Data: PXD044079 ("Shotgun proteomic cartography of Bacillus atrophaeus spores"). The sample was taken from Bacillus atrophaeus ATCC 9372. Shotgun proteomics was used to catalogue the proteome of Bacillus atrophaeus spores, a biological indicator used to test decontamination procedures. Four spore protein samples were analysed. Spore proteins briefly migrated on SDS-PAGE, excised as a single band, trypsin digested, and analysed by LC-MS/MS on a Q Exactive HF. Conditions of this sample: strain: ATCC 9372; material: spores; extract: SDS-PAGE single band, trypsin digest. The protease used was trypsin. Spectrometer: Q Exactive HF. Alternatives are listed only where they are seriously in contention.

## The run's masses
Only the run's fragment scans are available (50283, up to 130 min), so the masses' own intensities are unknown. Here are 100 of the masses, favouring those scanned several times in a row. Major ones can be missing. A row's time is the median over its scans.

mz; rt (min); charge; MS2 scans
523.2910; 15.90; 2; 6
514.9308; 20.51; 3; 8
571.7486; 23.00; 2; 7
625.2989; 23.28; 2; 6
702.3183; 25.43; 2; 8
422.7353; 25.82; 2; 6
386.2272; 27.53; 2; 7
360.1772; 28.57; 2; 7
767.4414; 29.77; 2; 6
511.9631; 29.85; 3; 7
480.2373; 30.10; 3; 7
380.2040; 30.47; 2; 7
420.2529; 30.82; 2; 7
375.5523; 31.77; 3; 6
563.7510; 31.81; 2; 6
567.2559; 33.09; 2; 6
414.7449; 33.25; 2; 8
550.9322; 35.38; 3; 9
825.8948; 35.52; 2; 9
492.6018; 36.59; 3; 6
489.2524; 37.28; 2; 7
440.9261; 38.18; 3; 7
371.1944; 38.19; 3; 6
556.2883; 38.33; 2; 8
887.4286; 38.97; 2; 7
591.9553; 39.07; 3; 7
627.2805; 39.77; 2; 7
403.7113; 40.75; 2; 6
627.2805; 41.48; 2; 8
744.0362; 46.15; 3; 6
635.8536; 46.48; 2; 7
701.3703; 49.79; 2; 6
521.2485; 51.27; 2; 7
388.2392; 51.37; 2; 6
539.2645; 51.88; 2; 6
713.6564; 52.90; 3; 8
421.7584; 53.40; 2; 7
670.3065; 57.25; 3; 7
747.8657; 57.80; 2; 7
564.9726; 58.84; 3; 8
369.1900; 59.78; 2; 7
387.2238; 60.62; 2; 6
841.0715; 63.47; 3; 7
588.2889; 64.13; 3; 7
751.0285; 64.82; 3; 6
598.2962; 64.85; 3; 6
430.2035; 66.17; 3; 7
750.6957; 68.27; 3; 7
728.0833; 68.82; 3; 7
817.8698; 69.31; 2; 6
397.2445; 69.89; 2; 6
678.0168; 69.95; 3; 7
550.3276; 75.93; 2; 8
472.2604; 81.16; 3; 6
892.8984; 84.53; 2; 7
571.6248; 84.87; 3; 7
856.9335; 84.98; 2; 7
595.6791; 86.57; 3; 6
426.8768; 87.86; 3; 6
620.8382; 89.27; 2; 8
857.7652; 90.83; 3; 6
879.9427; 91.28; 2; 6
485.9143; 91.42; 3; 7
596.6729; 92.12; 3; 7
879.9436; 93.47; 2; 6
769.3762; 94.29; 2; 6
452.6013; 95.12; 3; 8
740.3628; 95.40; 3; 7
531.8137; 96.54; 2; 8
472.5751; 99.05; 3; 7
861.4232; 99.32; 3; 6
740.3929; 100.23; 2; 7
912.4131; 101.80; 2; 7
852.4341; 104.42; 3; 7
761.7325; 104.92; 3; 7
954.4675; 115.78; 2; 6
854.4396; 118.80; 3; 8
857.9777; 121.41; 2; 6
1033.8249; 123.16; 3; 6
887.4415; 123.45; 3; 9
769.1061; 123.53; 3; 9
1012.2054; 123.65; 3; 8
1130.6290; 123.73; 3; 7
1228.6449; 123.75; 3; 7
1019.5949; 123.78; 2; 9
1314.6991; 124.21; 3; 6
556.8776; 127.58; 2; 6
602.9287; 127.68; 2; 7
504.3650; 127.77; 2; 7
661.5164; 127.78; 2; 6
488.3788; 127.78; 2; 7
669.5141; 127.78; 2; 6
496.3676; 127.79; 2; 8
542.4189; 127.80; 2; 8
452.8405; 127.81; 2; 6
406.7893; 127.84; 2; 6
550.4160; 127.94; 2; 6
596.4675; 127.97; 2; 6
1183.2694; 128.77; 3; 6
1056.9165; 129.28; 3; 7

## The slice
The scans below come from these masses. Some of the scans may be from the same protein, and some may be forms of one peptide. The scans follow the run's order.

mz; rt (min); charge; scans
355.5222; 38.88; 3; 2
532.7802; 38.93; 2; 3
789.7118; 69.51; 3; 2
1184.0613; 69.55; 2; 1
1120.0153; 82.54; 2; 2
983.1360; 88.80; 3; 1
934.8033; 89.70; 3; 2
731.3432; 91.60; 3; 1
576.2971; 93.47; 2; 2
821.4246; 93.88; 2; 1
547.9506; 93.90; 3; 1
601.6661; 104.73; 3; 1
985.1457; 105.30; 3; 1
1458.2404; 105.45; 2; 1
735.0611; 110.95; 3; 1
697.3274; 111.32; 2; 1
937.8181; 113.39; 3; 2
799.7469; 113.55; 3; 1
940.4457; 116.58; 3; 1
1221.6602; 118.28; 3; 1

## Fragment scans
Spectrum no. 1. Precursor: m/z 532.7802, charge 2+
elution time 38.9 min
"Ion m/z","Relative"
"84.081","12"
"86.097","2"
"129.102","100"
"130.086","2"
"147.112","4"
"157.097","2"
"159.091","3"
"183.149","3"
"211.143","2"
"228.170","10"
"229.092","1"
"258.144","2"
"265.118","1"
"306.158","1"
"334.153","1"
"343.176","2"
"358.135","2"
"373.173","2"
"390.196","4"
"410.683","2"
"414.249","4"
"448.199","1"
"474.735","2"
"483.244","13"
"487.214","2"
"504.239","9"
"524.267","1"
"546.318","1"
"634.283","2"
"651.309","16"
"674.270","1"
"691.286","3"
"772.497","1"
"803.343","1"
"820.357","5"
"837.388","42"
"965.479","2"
Rank 1: VKWFNNEK (secure)
Annotated peaks: imm K-17 84.08, y1-18 129.10, y1-17 130.09, y1 147.11, imm W 159.09, b2-17 211.14, b2 228.17, internal NN 229.09, y2-18 258.14, internal WF-28 306.16, internal WF 334.15, internal NNE 358.14, y3-17 373.17, y3 390.20, y6-17(2+) 410.68, b3 414.25, internal WFN 448.20, y7-17(2+) 474.74, y7(2+) 483.24, y4-17 487.21, y4 504.24, precursor-17(2+) 524.27, y5-17 634.28, y5 651.31, y6-17 820.36, y6 837.39, y7 965.48

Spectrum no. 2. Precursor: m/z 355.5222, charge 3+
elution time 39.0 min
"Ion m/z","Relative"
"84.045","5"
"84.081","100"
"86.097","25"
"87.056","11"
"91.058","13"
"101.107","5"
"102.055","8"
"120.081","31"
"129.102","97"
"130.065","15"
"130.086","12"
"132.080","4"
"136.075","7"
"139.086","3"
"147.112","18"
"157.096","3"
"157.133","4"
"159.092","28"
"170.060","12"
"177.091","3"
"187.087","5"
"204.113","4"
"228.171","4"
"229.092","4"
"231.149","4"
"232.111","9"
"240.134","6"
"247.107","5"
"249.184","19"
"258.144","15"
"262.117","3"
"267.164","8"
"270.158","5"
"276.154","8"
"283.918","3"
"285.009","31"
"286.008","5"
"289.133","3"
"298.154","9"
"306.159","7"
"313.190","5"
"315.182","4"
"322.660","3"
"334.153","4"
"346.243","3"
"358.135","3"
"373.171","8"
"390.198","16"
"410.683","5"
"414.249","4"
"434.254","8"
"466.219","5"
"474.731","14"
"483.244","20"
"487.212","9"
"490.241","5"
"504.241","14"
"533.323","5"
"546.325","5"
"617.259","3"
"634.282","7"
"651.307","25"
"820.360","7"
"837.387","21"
Same neutral mass as scan 1, in a different charge state and at about the same time. The peaks in common include scan 1's b2, b3, y1, y3, y4, y5, y6 and y7(2+).
Rank 1: VKWFNNEK (secure)
Annotated peaks: imm E-18 84.05, imm K-17 84.08, imm N 87.06, imm K 101.11, imm E 102.06, imm F 120.08, y1-18 129.10, y1-17 130.09, y1 147.11, imm W 159.09, y3-17(2+) 187.09, b2 228.17, y2-18 258.14, y2 276.15, internal NNE 358.14, y3-17 373.17, y3 390.20, y6-17(2+) 410.68, b3 414.25, y7-17(2+) 474.73, y7(2+) 483.24, y4-17 487.21, y4 504.24, y5-17 634.28, y5 651.31, y6-17 820.36, y6 837.39

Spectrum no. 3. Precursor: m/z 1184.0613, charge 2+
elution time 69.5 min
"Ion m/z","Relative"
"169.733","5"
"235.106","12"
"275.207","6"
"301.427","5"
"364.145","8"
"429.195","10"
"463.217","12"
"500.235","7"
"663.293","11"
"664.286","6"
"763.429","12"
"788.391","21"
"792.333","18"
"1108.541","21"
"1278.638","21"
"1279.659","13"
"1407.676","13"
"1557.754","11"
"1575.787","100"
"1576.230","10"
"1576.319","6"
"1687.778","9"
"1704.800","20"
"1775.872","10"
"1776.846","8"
Rank 1: YALDEAEPAEGITEDSSNTVKK (probable)
Annotated peaks: b2 235.11, y2 275.21, internal ALDE 429.20, b4 463.22, b6 663.29, y7 763.43, y15(2+) 788.39, b7 792.33, y10 1108.54, y12 1278.64, y13 1407.68, y15-18 1557.75, y15 1575.79, y16-17 1687.78, y16 1704.80, y17 1775.87

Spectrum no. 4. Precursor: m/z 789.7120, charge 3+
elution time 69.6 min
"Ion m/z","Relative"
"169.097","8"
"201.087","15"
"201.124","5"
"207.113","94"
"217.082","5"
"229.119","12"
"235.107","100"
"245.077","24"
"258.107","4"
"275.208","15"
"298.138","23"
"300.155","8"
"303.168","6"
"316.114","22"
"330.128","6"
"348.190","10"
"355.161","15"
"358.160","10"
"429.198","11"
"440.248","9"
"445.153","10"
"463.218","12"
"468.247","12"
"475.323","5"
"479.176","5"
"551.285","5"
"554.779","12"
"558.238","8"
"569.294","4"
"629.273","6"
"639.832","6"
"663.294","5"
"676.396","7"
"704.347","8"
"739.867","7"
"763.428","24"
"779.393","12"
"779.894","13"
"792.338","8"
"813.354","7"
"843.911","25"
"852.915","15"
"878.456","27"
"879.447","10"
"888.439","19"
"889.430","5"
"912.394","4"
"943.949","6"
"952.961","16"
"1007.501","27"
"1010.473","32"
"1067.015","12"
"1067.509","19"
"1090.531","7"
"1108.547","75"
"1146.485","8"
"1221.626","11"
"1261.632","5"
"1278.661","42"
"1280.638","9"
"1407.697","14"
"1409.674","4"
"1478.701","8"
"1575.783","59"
Same neutral mass as scan 3, at another charge and at about the same time. The peaks in common include scan 3's b6, b7, y2, y7, y10, y12, y13 and y15.
Rank 1: YALDEAEPAEGITEDSSNTVKK (secure)
Annotated peaks: internal PA 169.10, internal EA 201.09, internal TV 201.12, a2 207.11, internal DE-28 217.08, internal LD 229.12, b2 235.11, internal DE 245.08, internal AEG 258.11, y2 275.21, internal AEP 298.14, internal ALD 300.16, internal DEA 316.11, internal EAE 330.13, b3 348.19, internal PAEG 355.16, internal LDE 358.16, internal ALDE 429.20, internal DEAE 445.15, b4 463.22, internal PAEGI 468.25, y4 475.32, y10(2+) 554.78, internal PAEGIT 569.29, y12(2+) 639.83, b6 663.29, y6 676.40, y13(2+) 704.35, y14(2+) 739.87, y7 763.43, y15-18(2+) 779.39, y15-17(2+) 779.89, b7 792.34, y16-18(2+) 843.91, y16(2+) 852.92, y8 878.46, y17(2+) 888.44, y18-18(2+) 943.95, y18(2+) 952.96, y9 1007.50, y19(2+) 1010.47, y20(2+) 1067.02, y20(2+) iso1 1067.51, y10-18 1090.53, y10 1108.55, b11 1146.49, y11 1221.63, y12-17 1261.63, y12 1278.66, y13 1407.70, y15 1575.78

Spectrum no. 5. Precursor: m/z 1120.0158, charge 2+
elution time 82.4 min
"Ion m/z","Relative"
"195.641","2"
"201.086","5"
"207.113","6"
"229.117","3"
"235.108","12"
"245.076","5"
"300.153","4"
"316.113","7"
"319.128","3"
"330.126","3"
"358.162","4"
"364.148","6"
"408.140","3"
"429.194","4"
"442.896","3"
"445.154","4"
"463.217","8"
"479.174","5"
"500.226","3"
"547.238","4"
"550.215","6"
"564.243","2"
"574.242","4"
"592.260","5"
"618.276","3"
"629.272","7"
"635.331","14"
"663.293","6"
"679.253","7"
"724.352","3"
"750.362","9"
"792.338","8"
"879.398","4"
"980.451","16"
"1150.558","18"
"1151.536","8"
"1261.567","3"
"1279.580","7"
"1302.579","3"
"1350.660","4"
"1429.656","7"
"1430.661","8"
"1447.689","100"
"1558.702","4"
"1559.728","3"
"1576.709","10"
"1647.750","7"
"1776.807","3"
Compared with scan 3, the neutral mass is about 128.09 Da lighter. Shared peaks include scan 3's b2, b4, b6 and b7. Shifted by that mass: that scan's y7 to 635.33 (y6 here), y10 to 980.45 (y9 here), y12 to 1150.56 (y11 here), y13 to 1279.58 (y12 here), y15 to 1447.69 (y14 here).
Rank 1: YALDEAEPAEGITEDSSNTVK (secure)
Annotated peaks: internal EA 201.09, a2 207.11, internal LD 229.12, b2 235.11, internal DE 245.08, internal ALD 300.15, internal DEA 316.11, internal EAE 330.13, internal LDE 358.16, internal ALDE 429.19, internal DEAE 445.15, b4 463.22, b5-18 574.24, b5 592.26, y6 635.33, b6 663.29, y14(2+) 724.35, y7 750.36, b7 792.34, y8 879.40, y9 980.45, y11 1150.56, y12-18 1261.57, y12 1279.58, y13 1350.66, y14-18 1429.66, y14-17 1430.66, y14 1447.69, y15-18 1558.70, y15-17 1559.73, y15 1576.71, y16 1647.75, y17 1776.81

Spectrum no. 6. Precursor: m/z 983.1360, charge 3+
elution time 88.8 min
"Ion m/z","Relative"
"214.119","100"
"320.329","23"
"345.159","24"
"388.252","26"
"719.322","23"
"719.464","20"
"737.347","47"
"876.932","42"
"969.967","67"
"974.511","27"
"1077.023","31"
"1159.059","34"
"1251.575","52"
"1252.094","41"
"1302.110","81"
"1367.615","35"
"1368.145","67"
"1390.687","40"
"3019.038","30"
Rank 1: NVMTGEYTIWAYQHSYTKGEAEGLAK (probable)
Annotated peaks: b2 214.12, b3 345.16, y4 388.25, y16(2+) 876.93, y17(2+) 969.97, y19(2+) 1077.02, y22(2+) 1251.58, y23(2+) 1302.11, y24(2+) 1367.62, y13 1390.69

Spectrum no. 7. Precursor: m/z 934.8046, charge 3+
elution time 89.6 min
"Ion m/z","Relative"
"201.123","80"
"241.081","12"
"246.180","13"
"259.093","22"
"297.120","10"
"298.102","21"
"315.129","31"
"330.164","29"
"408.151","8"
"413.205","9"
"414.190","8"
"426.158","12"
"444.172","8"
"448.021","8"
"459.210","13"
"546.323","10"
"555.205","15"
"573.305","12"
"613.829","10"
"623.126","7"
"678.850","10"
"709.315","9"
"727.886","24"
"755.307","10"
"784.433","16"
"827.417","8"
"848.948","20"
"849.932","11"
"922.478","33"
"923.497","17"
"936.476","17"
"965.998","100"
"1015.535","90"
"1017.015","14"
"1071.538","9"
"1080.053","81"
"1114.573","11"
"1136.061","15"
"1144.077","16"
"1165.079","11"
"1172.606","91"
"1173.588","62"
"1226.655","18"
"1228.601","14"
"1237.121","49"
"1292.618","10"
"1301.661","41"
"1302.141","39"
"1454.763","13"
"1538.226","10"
Rank 1: SLEEGQEVSFEIVEGNRGPQASNVVK (secure)
Annotated peaks: b2 201.12, internal EE-18 241.08, y2 246.18, internal EE 259.09, internal EGQ-18 297.12, internal EGQ 315.13, b3 330.16, internal EEGQ 444.17, b4 459.21, y5 546.32, y12(2+) 613.83, y14(2+) 727.89, y15(2+) 784.43, y16(2+) 848.95, y17(2+) 922.48, y18(2+) 966.00, y19(2+) 1015.54, y20-17(2+) 1071.54, y20(2+) 1080.05, y21(2+) 1144.08, y22(2+) 1172.61, y12 1226.66, y23-17(2+) 1228.60, y23(2+) 1237.12, y24-18(2+) 1292.62, y14 1454.76

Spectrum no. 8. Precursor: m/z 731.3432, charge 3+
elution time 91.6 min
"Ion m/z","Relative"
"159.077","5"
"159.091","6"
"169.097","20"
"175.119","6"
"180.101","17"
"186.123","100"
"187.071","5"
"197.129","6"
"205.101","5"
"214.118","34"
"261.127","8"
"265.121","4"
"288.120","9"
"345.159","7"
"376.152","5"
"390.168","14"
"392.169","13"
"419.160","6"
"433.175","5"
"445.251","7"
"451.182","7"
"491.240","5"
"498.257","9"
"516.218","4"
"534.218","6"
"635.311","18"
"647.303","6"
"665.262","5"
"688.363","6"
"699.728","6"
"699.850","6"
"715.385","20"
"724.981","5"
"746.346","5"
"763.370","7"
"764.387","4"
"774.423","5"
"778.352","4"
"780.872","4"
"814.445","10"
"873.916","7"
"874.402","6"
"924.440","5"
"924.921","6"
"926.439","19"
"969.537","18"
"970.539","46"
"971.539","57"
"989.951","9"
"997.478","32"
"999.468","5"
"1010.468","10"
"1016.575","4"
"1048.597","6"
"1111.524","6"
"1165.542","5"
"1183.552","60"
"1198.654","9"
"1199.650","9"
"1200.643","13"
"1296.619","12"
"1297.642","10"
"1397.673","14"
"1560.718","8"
Against scan 6, the neutral mass is about 755.38 Da lighter. Recurring here: scan 6's b2 and b3. Shifted by that mass, divided by the ion's charge: scan 6's y13 to 635.31 (y5 here), y23(2+) to 924.44 (y15(2+) here).
Rank 1: NVMTGEYTIWAYQHSYTK (secure)
Annotated peaks: internal TG 159.08, imm W 159.09, a2 186.12, internal GE 187.07, b2 214.12, internal TGE 288.12, b3 345.16, internal MTGE 419.16, internal TGEY 451.18, y4 498.26, internal YQHS 516.22, y5 635.31, y6-17 746.35, y6 763.37, y12(2+) 780.87, y14(2+) 873.92, y15(2+) 924.44, y7 926.44, y16(2+) 989.95, y8 997.48, y9-18 1165.54, y9 1183.55, y10 1296.62, y11 1397.67, y12 1560.72

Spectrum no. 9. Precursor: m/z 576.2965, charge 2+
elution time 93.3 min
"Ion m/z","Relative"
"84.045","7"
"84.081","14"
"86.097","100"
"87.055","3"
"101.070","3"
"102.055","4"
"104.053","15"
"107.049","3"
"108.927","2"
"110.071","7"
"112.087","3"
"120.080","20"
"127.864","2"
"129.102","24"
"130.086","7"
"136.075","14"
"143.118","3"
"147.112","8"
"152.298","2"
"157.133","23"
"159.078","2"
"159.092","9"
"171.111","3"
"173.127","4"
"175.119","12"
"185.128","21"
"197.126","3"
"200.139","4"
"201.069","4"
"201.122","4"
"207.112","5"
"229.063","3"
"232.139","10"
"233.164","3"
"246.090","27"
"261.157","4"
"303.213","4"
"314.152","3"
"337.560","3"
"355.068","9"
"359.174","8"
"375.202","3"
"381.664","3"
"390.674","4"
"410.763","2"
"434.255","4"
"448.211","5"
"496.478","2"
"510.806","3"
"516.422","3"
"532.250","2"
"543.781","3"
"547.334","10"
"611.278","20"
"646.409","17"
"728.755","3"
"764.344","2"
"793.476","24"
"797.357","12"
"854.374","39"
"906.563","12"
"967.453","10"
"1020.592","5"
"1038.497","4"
Rank 1: LAIGWYTDGR (secure)
Annotated peaks: imm L/I 86.10, imm R-17 112.09, imm Y 136.08, internal IG-28 143.12, a2 157.13, imm W 159.09, internal IG 171.11, y1 175.12, b2 185.13, y2 232.14, y6-17(2+) 390.67, y4 448.21, y5 611.28, y6 797.36, y7 854.37, y8 967.45, y9 1038.50

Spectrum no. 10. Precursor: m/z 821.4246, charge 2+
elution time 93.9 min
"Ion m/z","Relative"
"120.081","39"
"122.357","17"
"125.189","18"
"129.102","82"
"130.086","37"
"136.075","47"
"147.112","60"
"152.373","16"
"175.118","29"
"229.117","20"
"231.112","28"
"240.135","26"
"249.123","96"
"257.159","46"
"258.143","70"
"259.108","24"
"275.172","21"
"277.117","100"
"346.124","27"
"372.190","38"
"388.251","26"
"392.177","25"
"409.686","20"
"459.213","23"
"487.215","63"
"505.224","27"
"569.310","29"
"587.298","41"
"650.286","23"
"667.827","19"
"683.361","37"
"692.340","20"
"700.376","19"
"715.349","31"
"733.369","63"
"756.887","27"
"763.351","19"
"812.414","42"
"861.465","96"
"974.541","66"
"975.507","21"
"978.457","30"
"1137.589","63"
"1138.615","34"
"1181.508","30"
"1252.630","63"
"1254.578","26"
Rank 1: EFLDYLKSEEIQK (secure)
Annotated peaks: imm F 120.08, y1-18 129.10, y1-17 130.09, imm Y 136.08, y1 147.11, internal LD 229.12, a2 249.12, y2-18 257.16, y2-17 258.14, b2-18 259.11, y2 275.17, b2 277.12, internal SEE 346.12, b3-18 372.19, y3 388.25, internal LDY 392.18, b4-18 487.22, b4 505.22, y9(2+) 569.31, b5-18 650.29, y11(2+) 683.36, y6-18 715.35, y6 733.37, y12(2+) 756.89, b6-18 763.35, precursor-18(2+) 812.41, y7 861.47, y8 974.54, y9 1137.59, y10 1252.63, b10 1254.58

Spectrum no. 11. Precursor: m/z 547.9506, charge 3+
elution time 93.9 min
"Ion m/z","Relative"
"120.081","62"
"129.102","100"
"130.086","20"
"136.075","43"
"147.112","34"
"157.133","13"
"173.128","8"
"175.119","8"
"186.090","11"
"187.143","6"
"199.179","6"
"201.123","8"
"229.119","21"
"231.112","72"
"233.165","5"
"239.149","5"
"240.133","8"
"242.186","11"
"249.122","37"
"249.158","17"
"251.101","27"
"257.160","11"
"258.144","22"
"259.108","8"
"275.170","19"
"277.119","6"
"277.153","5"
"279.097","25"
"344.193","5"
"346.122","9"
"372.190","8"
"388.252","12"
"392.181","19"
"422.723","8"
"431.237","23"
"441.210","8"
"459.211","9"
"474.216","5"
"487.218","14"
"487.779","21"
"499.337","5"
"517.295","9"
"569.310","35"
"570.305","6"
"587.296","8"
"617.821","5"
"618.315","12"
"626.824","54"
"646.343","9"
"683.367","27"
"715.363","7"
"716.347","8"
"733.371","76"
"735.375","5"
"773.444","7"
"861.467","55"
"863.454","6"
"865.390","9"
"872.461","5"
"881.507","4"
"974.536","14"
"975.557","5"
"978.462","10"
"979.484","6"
The same neutral mass as scan 10, in a different charge state and at about the same time. The peaks in common include scan 10's y1, y2, y3, y6, y7, y8, y9(2+) and y11(2+).
Rank 1: EFLDYLKSEEIQK (secure)
Annotated peaks: imm F 120.08, y1-18 129.10, y1-17 130.09, imm Y 136.08, y1 147.11, internal LD-28 201.12, internal LD 229.12, internal LK 242.19, a2 249.12, internal YL-28 249.16, internal DY-28 251.10, y2-18 257.16, y2-17 258.14, b2-18 259.11, y2 275.17, b2 277.12, internal YL 277.15, internal DY 279.10, internal SEE 346.12, b3-18 372.19, y3 388.25, internal LDY 392.18, y7-17(2+) 422.72, y7(2+) 431.24, internal SEEI 459.21, internal KSEE 474.22, b4-18 487.22, y8(2+) 487.78, y4 517.30, y9(2+) 569.31, y10-18(2+) 617.82, y10-17(2+) 618.32, y10(2+) 626.82, y5 646.34, y11(2+) 683.37, y6-18 715.36, y6-17 716.35, y6 733.37, y7 861.47, y8 974.54, b8-17 979.48

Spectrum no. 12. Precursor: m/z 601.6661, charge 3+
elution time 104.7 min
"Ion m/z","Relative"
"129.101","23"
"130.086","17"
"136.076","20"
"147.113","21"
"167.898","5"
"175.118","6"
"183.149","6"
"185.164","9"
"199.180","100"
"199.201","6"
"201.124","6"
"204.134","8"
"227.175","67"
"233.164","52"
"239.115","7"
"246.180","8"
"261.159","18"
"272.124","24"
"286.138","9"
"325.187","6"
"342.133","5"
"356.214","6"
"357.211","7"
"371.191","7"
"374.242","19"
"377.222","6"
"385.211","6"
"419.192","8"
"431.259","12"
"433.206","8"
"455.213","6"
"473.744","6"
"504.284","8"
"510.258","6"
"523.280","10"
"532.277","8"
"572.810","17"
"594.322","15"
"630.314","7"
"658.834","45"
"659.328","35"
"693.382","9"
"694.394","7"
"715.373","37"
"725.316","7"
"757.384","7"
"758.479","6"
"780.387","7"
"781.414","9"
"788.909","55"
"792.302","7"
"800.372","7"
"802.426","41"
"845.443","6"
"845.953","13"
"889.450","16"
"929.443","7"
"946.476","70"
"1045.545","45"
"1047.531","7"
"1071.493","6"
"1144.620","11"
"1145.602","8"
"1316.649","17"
Rank 1: ILFIGDVVGSPGRDMVK (secure)
Annotated peaks: y1-18 129.10, y1-17 130.09, y1 147.11, a2 199.18, b2 227.18, internal LF-28 233.16, y2 246.18, internal LF 261.16, internal GDV 272.12, internal IGD 286.14, internal GDVV 371.19, b3 374.24, y3 377.22, internal FIGD 433.21, y9(2+) 473.74, y10(2+) 523.28, y11(2+) 572.81, y12(2+) 630.31, y13(2+) 658.83, y14(2+) 715.37, y15-17(2+) 780.39, y15(2+) 788.91, y7 802.43, y16(2+) 845.44, y8 889.45, y9-17 929.44, y9 946.48, y10 1045.55, y11 1144.62, y13 1316.65

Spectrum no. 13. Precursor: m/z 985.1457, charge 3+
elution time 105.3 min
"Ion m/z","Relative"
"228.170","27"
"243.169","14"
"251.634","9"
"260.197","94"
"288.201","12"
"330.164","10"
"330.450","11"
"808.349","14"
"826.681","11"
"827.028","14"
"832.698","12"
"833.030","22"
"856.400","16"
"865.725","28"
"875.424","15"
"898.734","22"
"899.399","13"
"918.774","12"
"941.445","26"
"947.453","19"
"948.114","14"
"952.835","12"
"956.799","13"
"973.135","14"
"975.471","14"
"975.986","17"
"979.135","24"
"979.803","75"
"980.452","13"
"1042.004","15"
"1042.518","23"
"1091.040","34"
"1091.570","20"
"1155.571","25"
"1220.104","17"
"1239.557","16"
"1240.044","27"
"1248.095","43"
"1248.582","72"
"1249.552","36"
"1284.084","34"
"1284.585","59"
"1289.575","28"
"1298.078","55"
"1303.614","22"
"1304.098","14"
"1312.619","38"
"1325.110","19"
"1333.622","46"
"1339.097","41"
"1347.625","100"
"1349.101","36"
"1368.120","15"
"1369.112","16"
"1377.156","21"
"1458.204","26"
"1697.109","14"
Rank 1: SLEEGQEVSFEIVEGNRGPQASNVVKL with a calcium ion in place of two protons (+37.947 Da) (unlocalised) (uncertain)
Annotated peaks: internal VK 228.17, y2-17 243.17, y2 260.20, b3 330.16, y24(3+) 875.42, precursor-18(3+) 979.14, y20(2+) 1091.04, y21(2+) 1155.57, b23-18(2+) 1239.56, b23-17(2+) 1240.04, y23(2+) 1248.10, b24-17(2+) 1289.58, b24(2+) 1298.08, y24-18(2+) 1303.61, y24-17(2+) 1304.10, y24(2+) 1312.62, b25-17(2+) 1339.10, b25(2+) 1347.63, y25-18(2+) 1368.12, y25(2+) 1377.16

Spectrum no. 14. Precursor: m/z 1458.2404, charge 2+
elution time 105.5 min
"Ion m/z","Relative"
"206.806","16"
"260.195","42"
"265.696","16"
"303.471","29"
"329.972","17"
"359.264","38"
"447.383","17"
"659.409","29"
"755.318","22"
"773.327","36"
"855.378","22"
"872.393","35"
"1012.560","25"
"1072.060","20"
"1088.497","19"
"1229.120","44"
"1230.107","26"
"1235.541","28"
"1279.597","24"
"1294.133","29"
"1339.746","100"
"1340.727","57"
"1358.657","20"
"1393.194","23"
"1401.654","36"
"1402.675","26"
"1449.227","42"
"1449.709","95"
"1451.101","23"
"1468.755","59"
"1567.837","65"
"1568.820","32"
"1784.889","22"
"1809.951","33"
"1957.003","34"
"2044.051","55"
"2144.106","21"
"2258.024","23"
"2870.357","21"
Against scan 7, the neutral mass is about 113.07 Da heavier. Shifted by that mass, divided by the ion's charge: that scan's y2 to 359.26 (y3 here), y5 to 659.41 (y6 here), y12 to 1339.75 (y13 here), y14 to 1567.84 (y15 here), y19(2+) to 1072.06 (y20(2+) here).
Rank 1: SLEEGQEVSFEIVEGNRGPQASNVVKL (probable)
Annotated peaks: y2 260.20, y3 359.26, y6 659.41, b7-18 755.32, b7 773.33, b8-17 855.38, b8 872.39, y10 1012.56, y20(2+) 1072.06, b10-18 1088.50, y23(2+) 1229.12, b11 1235.54, y13 1339.75, precursor-18(2+) 1449.23, precursor-17(2+) 1449.71, y14 1468.76, y15 1567.84, y17 1809.95, y18 1957.00, y19 2044.05

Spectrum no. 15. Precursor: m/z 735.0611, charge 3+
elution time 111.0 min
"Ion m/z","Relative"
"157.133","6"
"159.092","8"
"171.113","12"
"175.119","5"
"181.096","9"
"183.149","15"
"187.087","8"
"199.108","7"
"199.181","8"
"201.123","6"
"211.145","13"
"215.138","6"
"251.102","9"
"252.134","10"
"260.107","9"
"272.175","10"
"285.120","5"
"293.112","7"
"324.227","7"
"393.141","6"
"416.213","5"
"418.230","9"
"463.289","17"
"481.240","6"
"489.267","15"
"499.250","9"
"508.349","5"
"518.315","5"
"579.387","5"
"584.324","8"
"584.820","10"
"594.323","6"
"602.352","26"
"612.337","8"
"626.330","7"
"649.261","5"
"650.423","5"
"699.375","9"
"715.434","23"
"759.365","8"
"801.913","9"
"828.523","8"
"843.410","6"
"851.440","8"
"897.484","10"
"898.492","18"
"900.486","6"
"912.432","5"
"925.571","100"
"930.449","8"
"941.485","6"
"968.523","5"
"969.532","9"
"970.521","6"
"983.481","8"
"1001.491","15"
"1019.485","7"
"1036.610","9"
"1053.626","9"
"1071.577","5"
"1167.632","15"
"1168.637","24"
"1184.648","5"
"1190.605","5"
Rank 1: ASGSLTISGSSAMQPLILAAAEK (probable)
Annotated peaks: internal PL-28 183.15, internal SL 201.12, internal PL 211.15, internal LT 215.14, internal MQ 260.11, b4-18 285.12, internal PLI 324.23, b5 416.21, y4 418.23, y9(2+) 463.29, y5 489.27, b6-18 499.25, internal PLILA 508.35, y10-18(2+) 518.32, internal PLILAA 579.39, y11-17(2+) 584.32, y6 602.35, b7-18 612.34, b8-18 699.38, y7 715.43, y8 828.52, b10-18 843.41, y9 925.57, b11-18 930.45, b12-18 1001.49, b12 1019.49, y10-17 1036.61, y10 1053.63, y11-17 1167.63

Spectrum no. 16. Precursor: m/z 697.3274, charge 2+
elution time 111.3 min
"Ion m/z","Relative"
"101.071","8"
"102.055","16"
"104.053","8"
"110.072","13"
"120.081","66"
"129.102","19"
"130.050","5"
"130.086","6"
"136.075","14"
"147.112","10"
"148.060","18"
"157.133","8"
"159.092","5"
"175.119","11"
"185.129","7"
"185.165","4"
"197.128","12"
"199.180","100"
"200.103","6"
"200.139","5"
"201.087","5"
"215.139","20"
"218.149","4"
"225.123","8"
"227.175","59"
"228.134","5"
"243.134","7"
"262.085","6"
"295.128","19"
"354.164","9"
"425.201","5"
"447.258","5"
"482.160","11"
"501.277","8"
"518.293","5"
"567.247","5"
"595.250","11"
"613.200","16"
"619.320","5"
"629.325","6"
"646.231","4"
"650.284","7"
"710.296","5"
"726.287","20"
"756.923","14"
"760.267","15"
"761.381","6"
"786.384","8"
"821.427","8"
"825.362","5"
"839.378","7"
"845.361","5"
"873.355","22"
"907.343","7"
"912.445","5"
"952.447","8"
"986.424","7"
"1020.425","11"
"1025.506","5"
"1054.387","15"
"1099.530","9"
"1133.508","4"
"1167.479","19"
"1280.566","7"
Rank 1: ILINDDHMFFE (secure)
Annotated peaks: imm E 102.06, imm M 104.05, imm H 110.07, imm F 120.08, y1-18 130.05, y1 148.06, a2 199.18, internal IN-28 200.14, b2 227.18, internal IN 228.13, y2 295.13, internal NDDH 482.16, y5 710.30, b7 821.43, b8 952.45, y8 1054.39, b9 1099.53, y9 1167.48, y10 1280.57

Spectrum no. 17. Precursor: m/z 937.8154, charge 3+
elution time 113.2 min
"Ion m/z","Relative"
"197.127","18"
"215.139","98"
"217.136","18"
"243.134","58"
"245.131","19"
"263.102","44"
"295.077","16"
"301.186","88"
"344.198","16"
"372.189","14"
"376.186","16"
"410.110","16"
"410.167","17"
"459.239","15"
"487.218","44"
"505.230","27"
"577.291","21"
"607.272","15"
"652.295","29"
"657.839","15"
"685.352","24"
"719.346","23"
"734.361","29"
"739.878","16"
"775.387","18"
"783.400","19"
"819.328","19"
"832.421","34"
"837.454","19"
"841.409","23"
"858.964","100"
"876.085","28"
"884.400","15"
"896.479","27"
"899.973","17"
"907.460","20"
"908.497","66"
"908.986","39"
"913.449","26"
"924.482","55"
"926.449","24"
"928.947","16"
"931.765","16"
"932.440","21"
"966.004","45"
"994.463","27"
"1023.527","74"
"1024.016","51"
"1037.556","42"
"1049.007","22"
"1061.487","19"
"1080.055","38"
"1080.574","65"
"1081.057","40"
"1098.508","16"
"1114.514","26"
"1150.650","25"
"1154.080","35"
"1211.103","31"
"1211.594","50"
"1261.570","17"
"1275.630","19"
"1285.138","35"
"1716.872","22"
Rank 1: EIFDFIDDVPHLVRPANFPEGTPGK as its M+1 isotope (probable)
Annotated peaks: internal VP 197.13, a2 215.14, b2 243.13, internal FD 263.10, y3 301.19, b3-18 372.19, internal IFD 376.19, b4-18 487.22, b4 505.23, b5 652.30, y7 685.35, y8 832.42, y16(2+) 858.96, y17-17(2+) 899.97, y17(2+) 908.50, b16-17(2+) 924.48, y18(2+) 966.00, y19(2+) 1023.53, y20(2+) 1080.06, y22(2+) 1211.10, y22(2+) iso1 1211.59, y23-18(2+) 1275.63

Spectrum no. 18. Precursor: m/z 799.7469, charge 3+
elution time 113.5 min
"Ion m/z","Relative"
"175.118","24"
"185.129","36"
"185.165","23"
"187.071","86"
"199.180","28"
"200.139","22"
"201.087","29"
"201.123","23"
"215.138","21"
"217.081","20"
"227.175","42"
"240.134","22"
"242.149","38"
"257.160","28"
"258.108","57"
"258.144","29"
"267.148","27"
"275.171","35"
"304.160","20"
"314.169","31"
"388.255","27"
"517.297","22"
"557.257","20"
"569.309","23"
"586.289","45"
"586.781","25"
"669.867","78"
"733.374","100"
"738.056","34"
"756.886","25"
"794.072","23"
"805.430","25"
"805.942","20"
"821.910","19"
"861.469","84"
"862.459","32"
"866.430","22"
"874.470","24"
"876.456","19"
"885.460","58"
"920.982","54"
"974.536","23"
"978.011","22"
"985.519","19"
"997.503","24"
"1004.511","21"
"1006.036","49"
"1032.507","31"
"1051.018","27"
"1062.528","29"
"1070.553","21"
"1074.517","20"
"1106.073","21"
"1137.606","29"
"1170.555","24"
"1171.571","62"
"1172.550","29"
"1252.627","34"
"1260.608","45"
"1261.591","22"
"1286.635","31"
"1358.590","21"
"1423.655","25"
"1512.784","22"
Relative to scan 10, the neutral mass is about 755.38 Da heavier. Shared peaks include that scan's y3, y6, y7, y8, y9, y9(2+), y10 and y12(2+). Moved by the same mass: that scan's b2 to 1032.51 (b10 here), b4 to 1260.61 (b12 here).
Rank 1: GEAEGLAKEFLDYLKSEEIQK (secure)
Annotated peaks: internal LA 185.13, b2 187.07, internal AK 200.14, internal EA 201.09, internal SE 217.08, internal IQ 242.15, y2-18 257.16, b3 258.11, y2-17 258.14, y2 275.17, y3 388.26, y4 517.30, b6 557.26, y9(2+) 569.31, y6 733.37, y12(2+) 756.89, precursor-17(3+) 794.07, y7 861.47, b16(2+) 876.46, y14(2+) 885.46, y15(2+) 920.98, y8 974.54, y17(2+) 1006.04, b10 1032.51, y18(2+) 1070.55, y19(2+) 1106.07, y9 1137.61, y10 1252.63, b12 1260.61, b13 1423.66, y12 1512.78

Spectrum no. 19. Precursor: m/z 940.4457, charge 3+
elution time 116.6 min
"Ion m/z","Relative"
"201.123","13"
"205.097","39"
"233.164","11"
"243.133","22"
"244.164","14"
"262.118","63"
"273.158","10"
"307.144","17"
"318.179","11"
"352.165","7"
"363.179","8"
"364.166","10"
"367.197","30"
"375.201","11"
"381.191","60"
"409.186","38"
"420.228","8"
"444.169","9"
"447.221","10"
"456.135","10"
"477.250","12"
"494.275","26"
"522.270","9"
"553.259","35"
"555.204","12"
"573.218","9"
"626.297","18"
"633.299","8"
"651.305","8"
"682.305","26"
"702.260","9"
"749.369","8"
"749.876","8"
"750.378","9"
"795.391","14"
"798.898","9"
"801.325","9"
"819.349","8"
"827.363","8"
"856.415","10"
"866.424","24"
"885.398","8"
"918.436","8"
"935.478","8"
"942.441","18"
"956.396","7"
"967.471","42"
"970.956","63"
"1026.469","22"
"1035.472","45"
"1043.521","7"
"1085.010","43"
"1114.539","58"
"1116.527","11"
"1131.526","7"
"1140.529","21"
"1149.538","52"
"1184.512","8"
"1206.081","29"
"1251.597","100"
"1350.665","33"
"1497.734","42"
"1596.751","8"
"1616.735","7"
Rank 1: GFGFIEVEGGDDVFVHFTAIEGEGYK (secure)
Annotated peaks: b2 205.10, internal IE 243.13, b3 262.12, internal GFI 318.18, internal FGF 352.17, y3 367.20, a4 381.19, b4 409.19, internal GFIE 447.22, a5 494.28, b5 522.27, y5 553.26, y11(2+) 626.30, b6-18 633.30, b6 651.31, y6 682.31, y13(2+) 749.37, y13(2+) iso1 749.88, b7 750.38, y7 795.39, y14(2+) 798.90, y15(2+) 856.42, y8 866.42, b9-18 918.44, y17(2+) 942.44, y9 967.47, y18(2+) 970.96, y19-18(2+) 1026.47, y19(2+) 1035.47, y20(2+) 1085.01, y10 1114.54, y21-18(2+) 1140.53, y21(2+) 1149.54, y22(2+) 1206.08, y11 1251.60, y12 1350.67, y13 1497.73

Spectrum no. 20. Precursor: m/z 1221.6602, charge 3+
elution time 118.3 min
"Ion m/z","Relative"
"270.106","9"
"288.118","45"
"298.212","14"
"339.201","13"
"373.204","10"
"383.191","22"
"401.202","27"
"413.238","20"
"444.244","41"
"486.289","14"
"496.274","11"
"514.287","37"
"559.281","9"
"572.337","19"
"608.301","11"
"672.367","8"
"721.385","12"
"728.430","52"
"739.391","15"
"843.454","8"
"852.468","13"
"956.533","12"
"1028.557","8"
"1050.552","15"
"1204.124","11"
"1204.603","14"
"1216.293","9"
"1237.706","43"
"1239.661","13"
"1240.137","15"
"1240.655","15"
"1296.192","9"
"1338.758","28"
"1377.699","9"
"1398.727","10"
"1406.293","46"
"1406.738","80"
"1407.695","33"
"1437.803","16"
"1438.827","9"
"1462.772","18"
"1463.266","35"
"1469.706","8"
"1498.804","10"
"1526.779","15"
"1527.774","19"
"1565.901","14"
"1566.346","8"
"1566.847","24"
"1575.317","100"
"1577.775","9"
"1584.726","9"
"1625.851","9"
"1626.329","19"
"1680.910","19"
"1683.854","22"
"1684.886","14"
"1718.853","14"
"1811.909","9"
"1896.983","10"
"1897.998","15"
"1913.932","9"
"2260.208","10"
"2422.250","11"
Rank 1: IIADTPGAIGYLAFSYLTDDKVTPLAIDGVKPEAK (secure)
Annotated peaks: internal ADT-18 270.11, internal ADT 288.12, b3 298.21, internal PGAI 339.20, internal IADT 401.20, b4 413.24, y4 444.24, a5 486.29, b5-18 496.27, b5 514.29, internal PGAIGY 559.28, y5 572.34, b8-18 721.39, y7 728.43, b8 739.39, y8 843.45, b9 852.47, y9 956.53, y22(2+) 1204.12, b23-18(2+) 1204.60, y12 1237.71, y23(2+) 1239.66, y24(2+) 1296.19, y13 1338.76, y25(2+) 1377.70, y14 1437.80, y27(2+) 1462.77, y27(2+) iso1 1463.27, y29(2+) 1526.78, y15 1565.90, y30-18(2+) 1566.35, y30-17(2+) 1566.85, y30(2+) 1575.32, y31(2+) 1625.85, y16 1680.91, y33(2+) 1718.85, y18 1896.98, y18 iso1 1898.00, y21 2260.21

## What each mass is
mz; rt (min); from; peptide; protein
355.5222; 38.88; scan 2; VKWFNNEK; RNA-helicase co-factor (A0ABM5LXX8)
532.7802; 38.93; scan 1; VKWFNNEK; RNA-helicase co-factor (A0ABM5LXX8)
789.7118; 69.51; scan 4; YALDEAEPAEGITEDSSNTVKK; Phosphate-binding protein (A0ABM5LZ73)
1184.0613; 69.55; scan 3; YALDEAEPAEGITEDSSNTVKK; Phosphate-binding protein (A0ABM5LZ73)
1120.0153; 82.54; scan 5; YALDEAEPAEGITEDSSNTVK; Phosphate-binding protein (A0ABM5LZ73)
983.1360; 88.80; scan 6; NVMTGEYTIWAYQHSYTKGEAEGLAK; Phosphate-binding protein (A0ABM5LZ73)
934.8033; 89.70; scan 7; SLEEGQEVSFEIVEGNRGPQASNVVK; RNA-helicase co-factor (A0ABM5LXX8)
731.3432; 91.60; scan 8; NVMTGEYTIWAYQHSYTK; Phosphate-binding protein (A0ABM5LZ73)
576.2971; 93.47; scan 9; LAIGWYTDGR; YmdB (A0ABM5LWH5)
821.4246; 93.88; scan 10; EFLDYLKSEEIQK; Phosphate-binding protein (A0ABM5LZ73)
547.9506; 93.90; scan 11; EFLDYLKSEEIQK; Phosphate-binding protein (A0ABM5LZ73)
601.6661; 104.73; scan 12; ILFIGDVVGSPGRDMVK; YmdB (A0ABM5LWH5)
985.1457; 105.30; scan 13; SLEEGQEVSFEIVEGNRGPQASNVVKL with a calcium ion in place of two protons (+37.947 Da) (unlocalised) (only a guess); RNA-helicase co-factor (A0ABM5LXX8), if the peptide is right
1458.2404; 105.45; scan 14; SLEEGQEVSFEIVEGNRGPQASNVVKL; RNA-helicase co-factor (A0ABM5LXX8)
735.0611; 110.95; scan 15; ASGSLTISGSSAMQPLILAAAEK; Phosphate-binding protein (A0ABM5LZ73)
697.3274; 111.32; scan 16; ILINDDHMFFE; YmdB (A0ABM5LWH5)
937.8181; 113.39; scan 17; EIFDFIDDVPHLVRPANFPEGTPGK as its M+1 isotope; YmdB (A0ABM5LWH5)
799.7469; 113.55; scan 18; GEAEGLAKEFLDYLKSEEIQK; Phosphate-binding protein (A0ABM5LZ73)
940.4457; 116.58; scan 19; GFGFIEVEGGDDVFVHFTAIEGEGYK; RNA-helicase co-factor (A0ABM5LXX8)
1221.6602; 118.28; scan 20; IIADTPGAIGYLAFSYLTDDKVTPLAIDGVKPEAK; Phosphate-binding protein (A0ABM5LZ73)

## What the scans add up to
- Scans 1, 2, 7, 14 and 19: 4 peptides of RNA-helicase co-factor (BATR1942_08815, A0ABM5LXX8). These scans cover residues 6-66 of its 66 residues. Scan 13 may belong here too.
- Scans 3, 4, 5, 6, 8, 10, 11, 15, 18 and 20: 8 peptides of Phosphate-binding protein (BATR1942_10810, A0ABM5LZ73). These scans cover residues 42-64 and 180-275 of its 300 residues.
- Scans 9, 12, 16 and 17: 4 peptides of YmdB (BATR1942_06285, A0ABM5LWH5). These scans cover residues 3-19, 74-98, 158-167 and 254-264 of its 264 residues.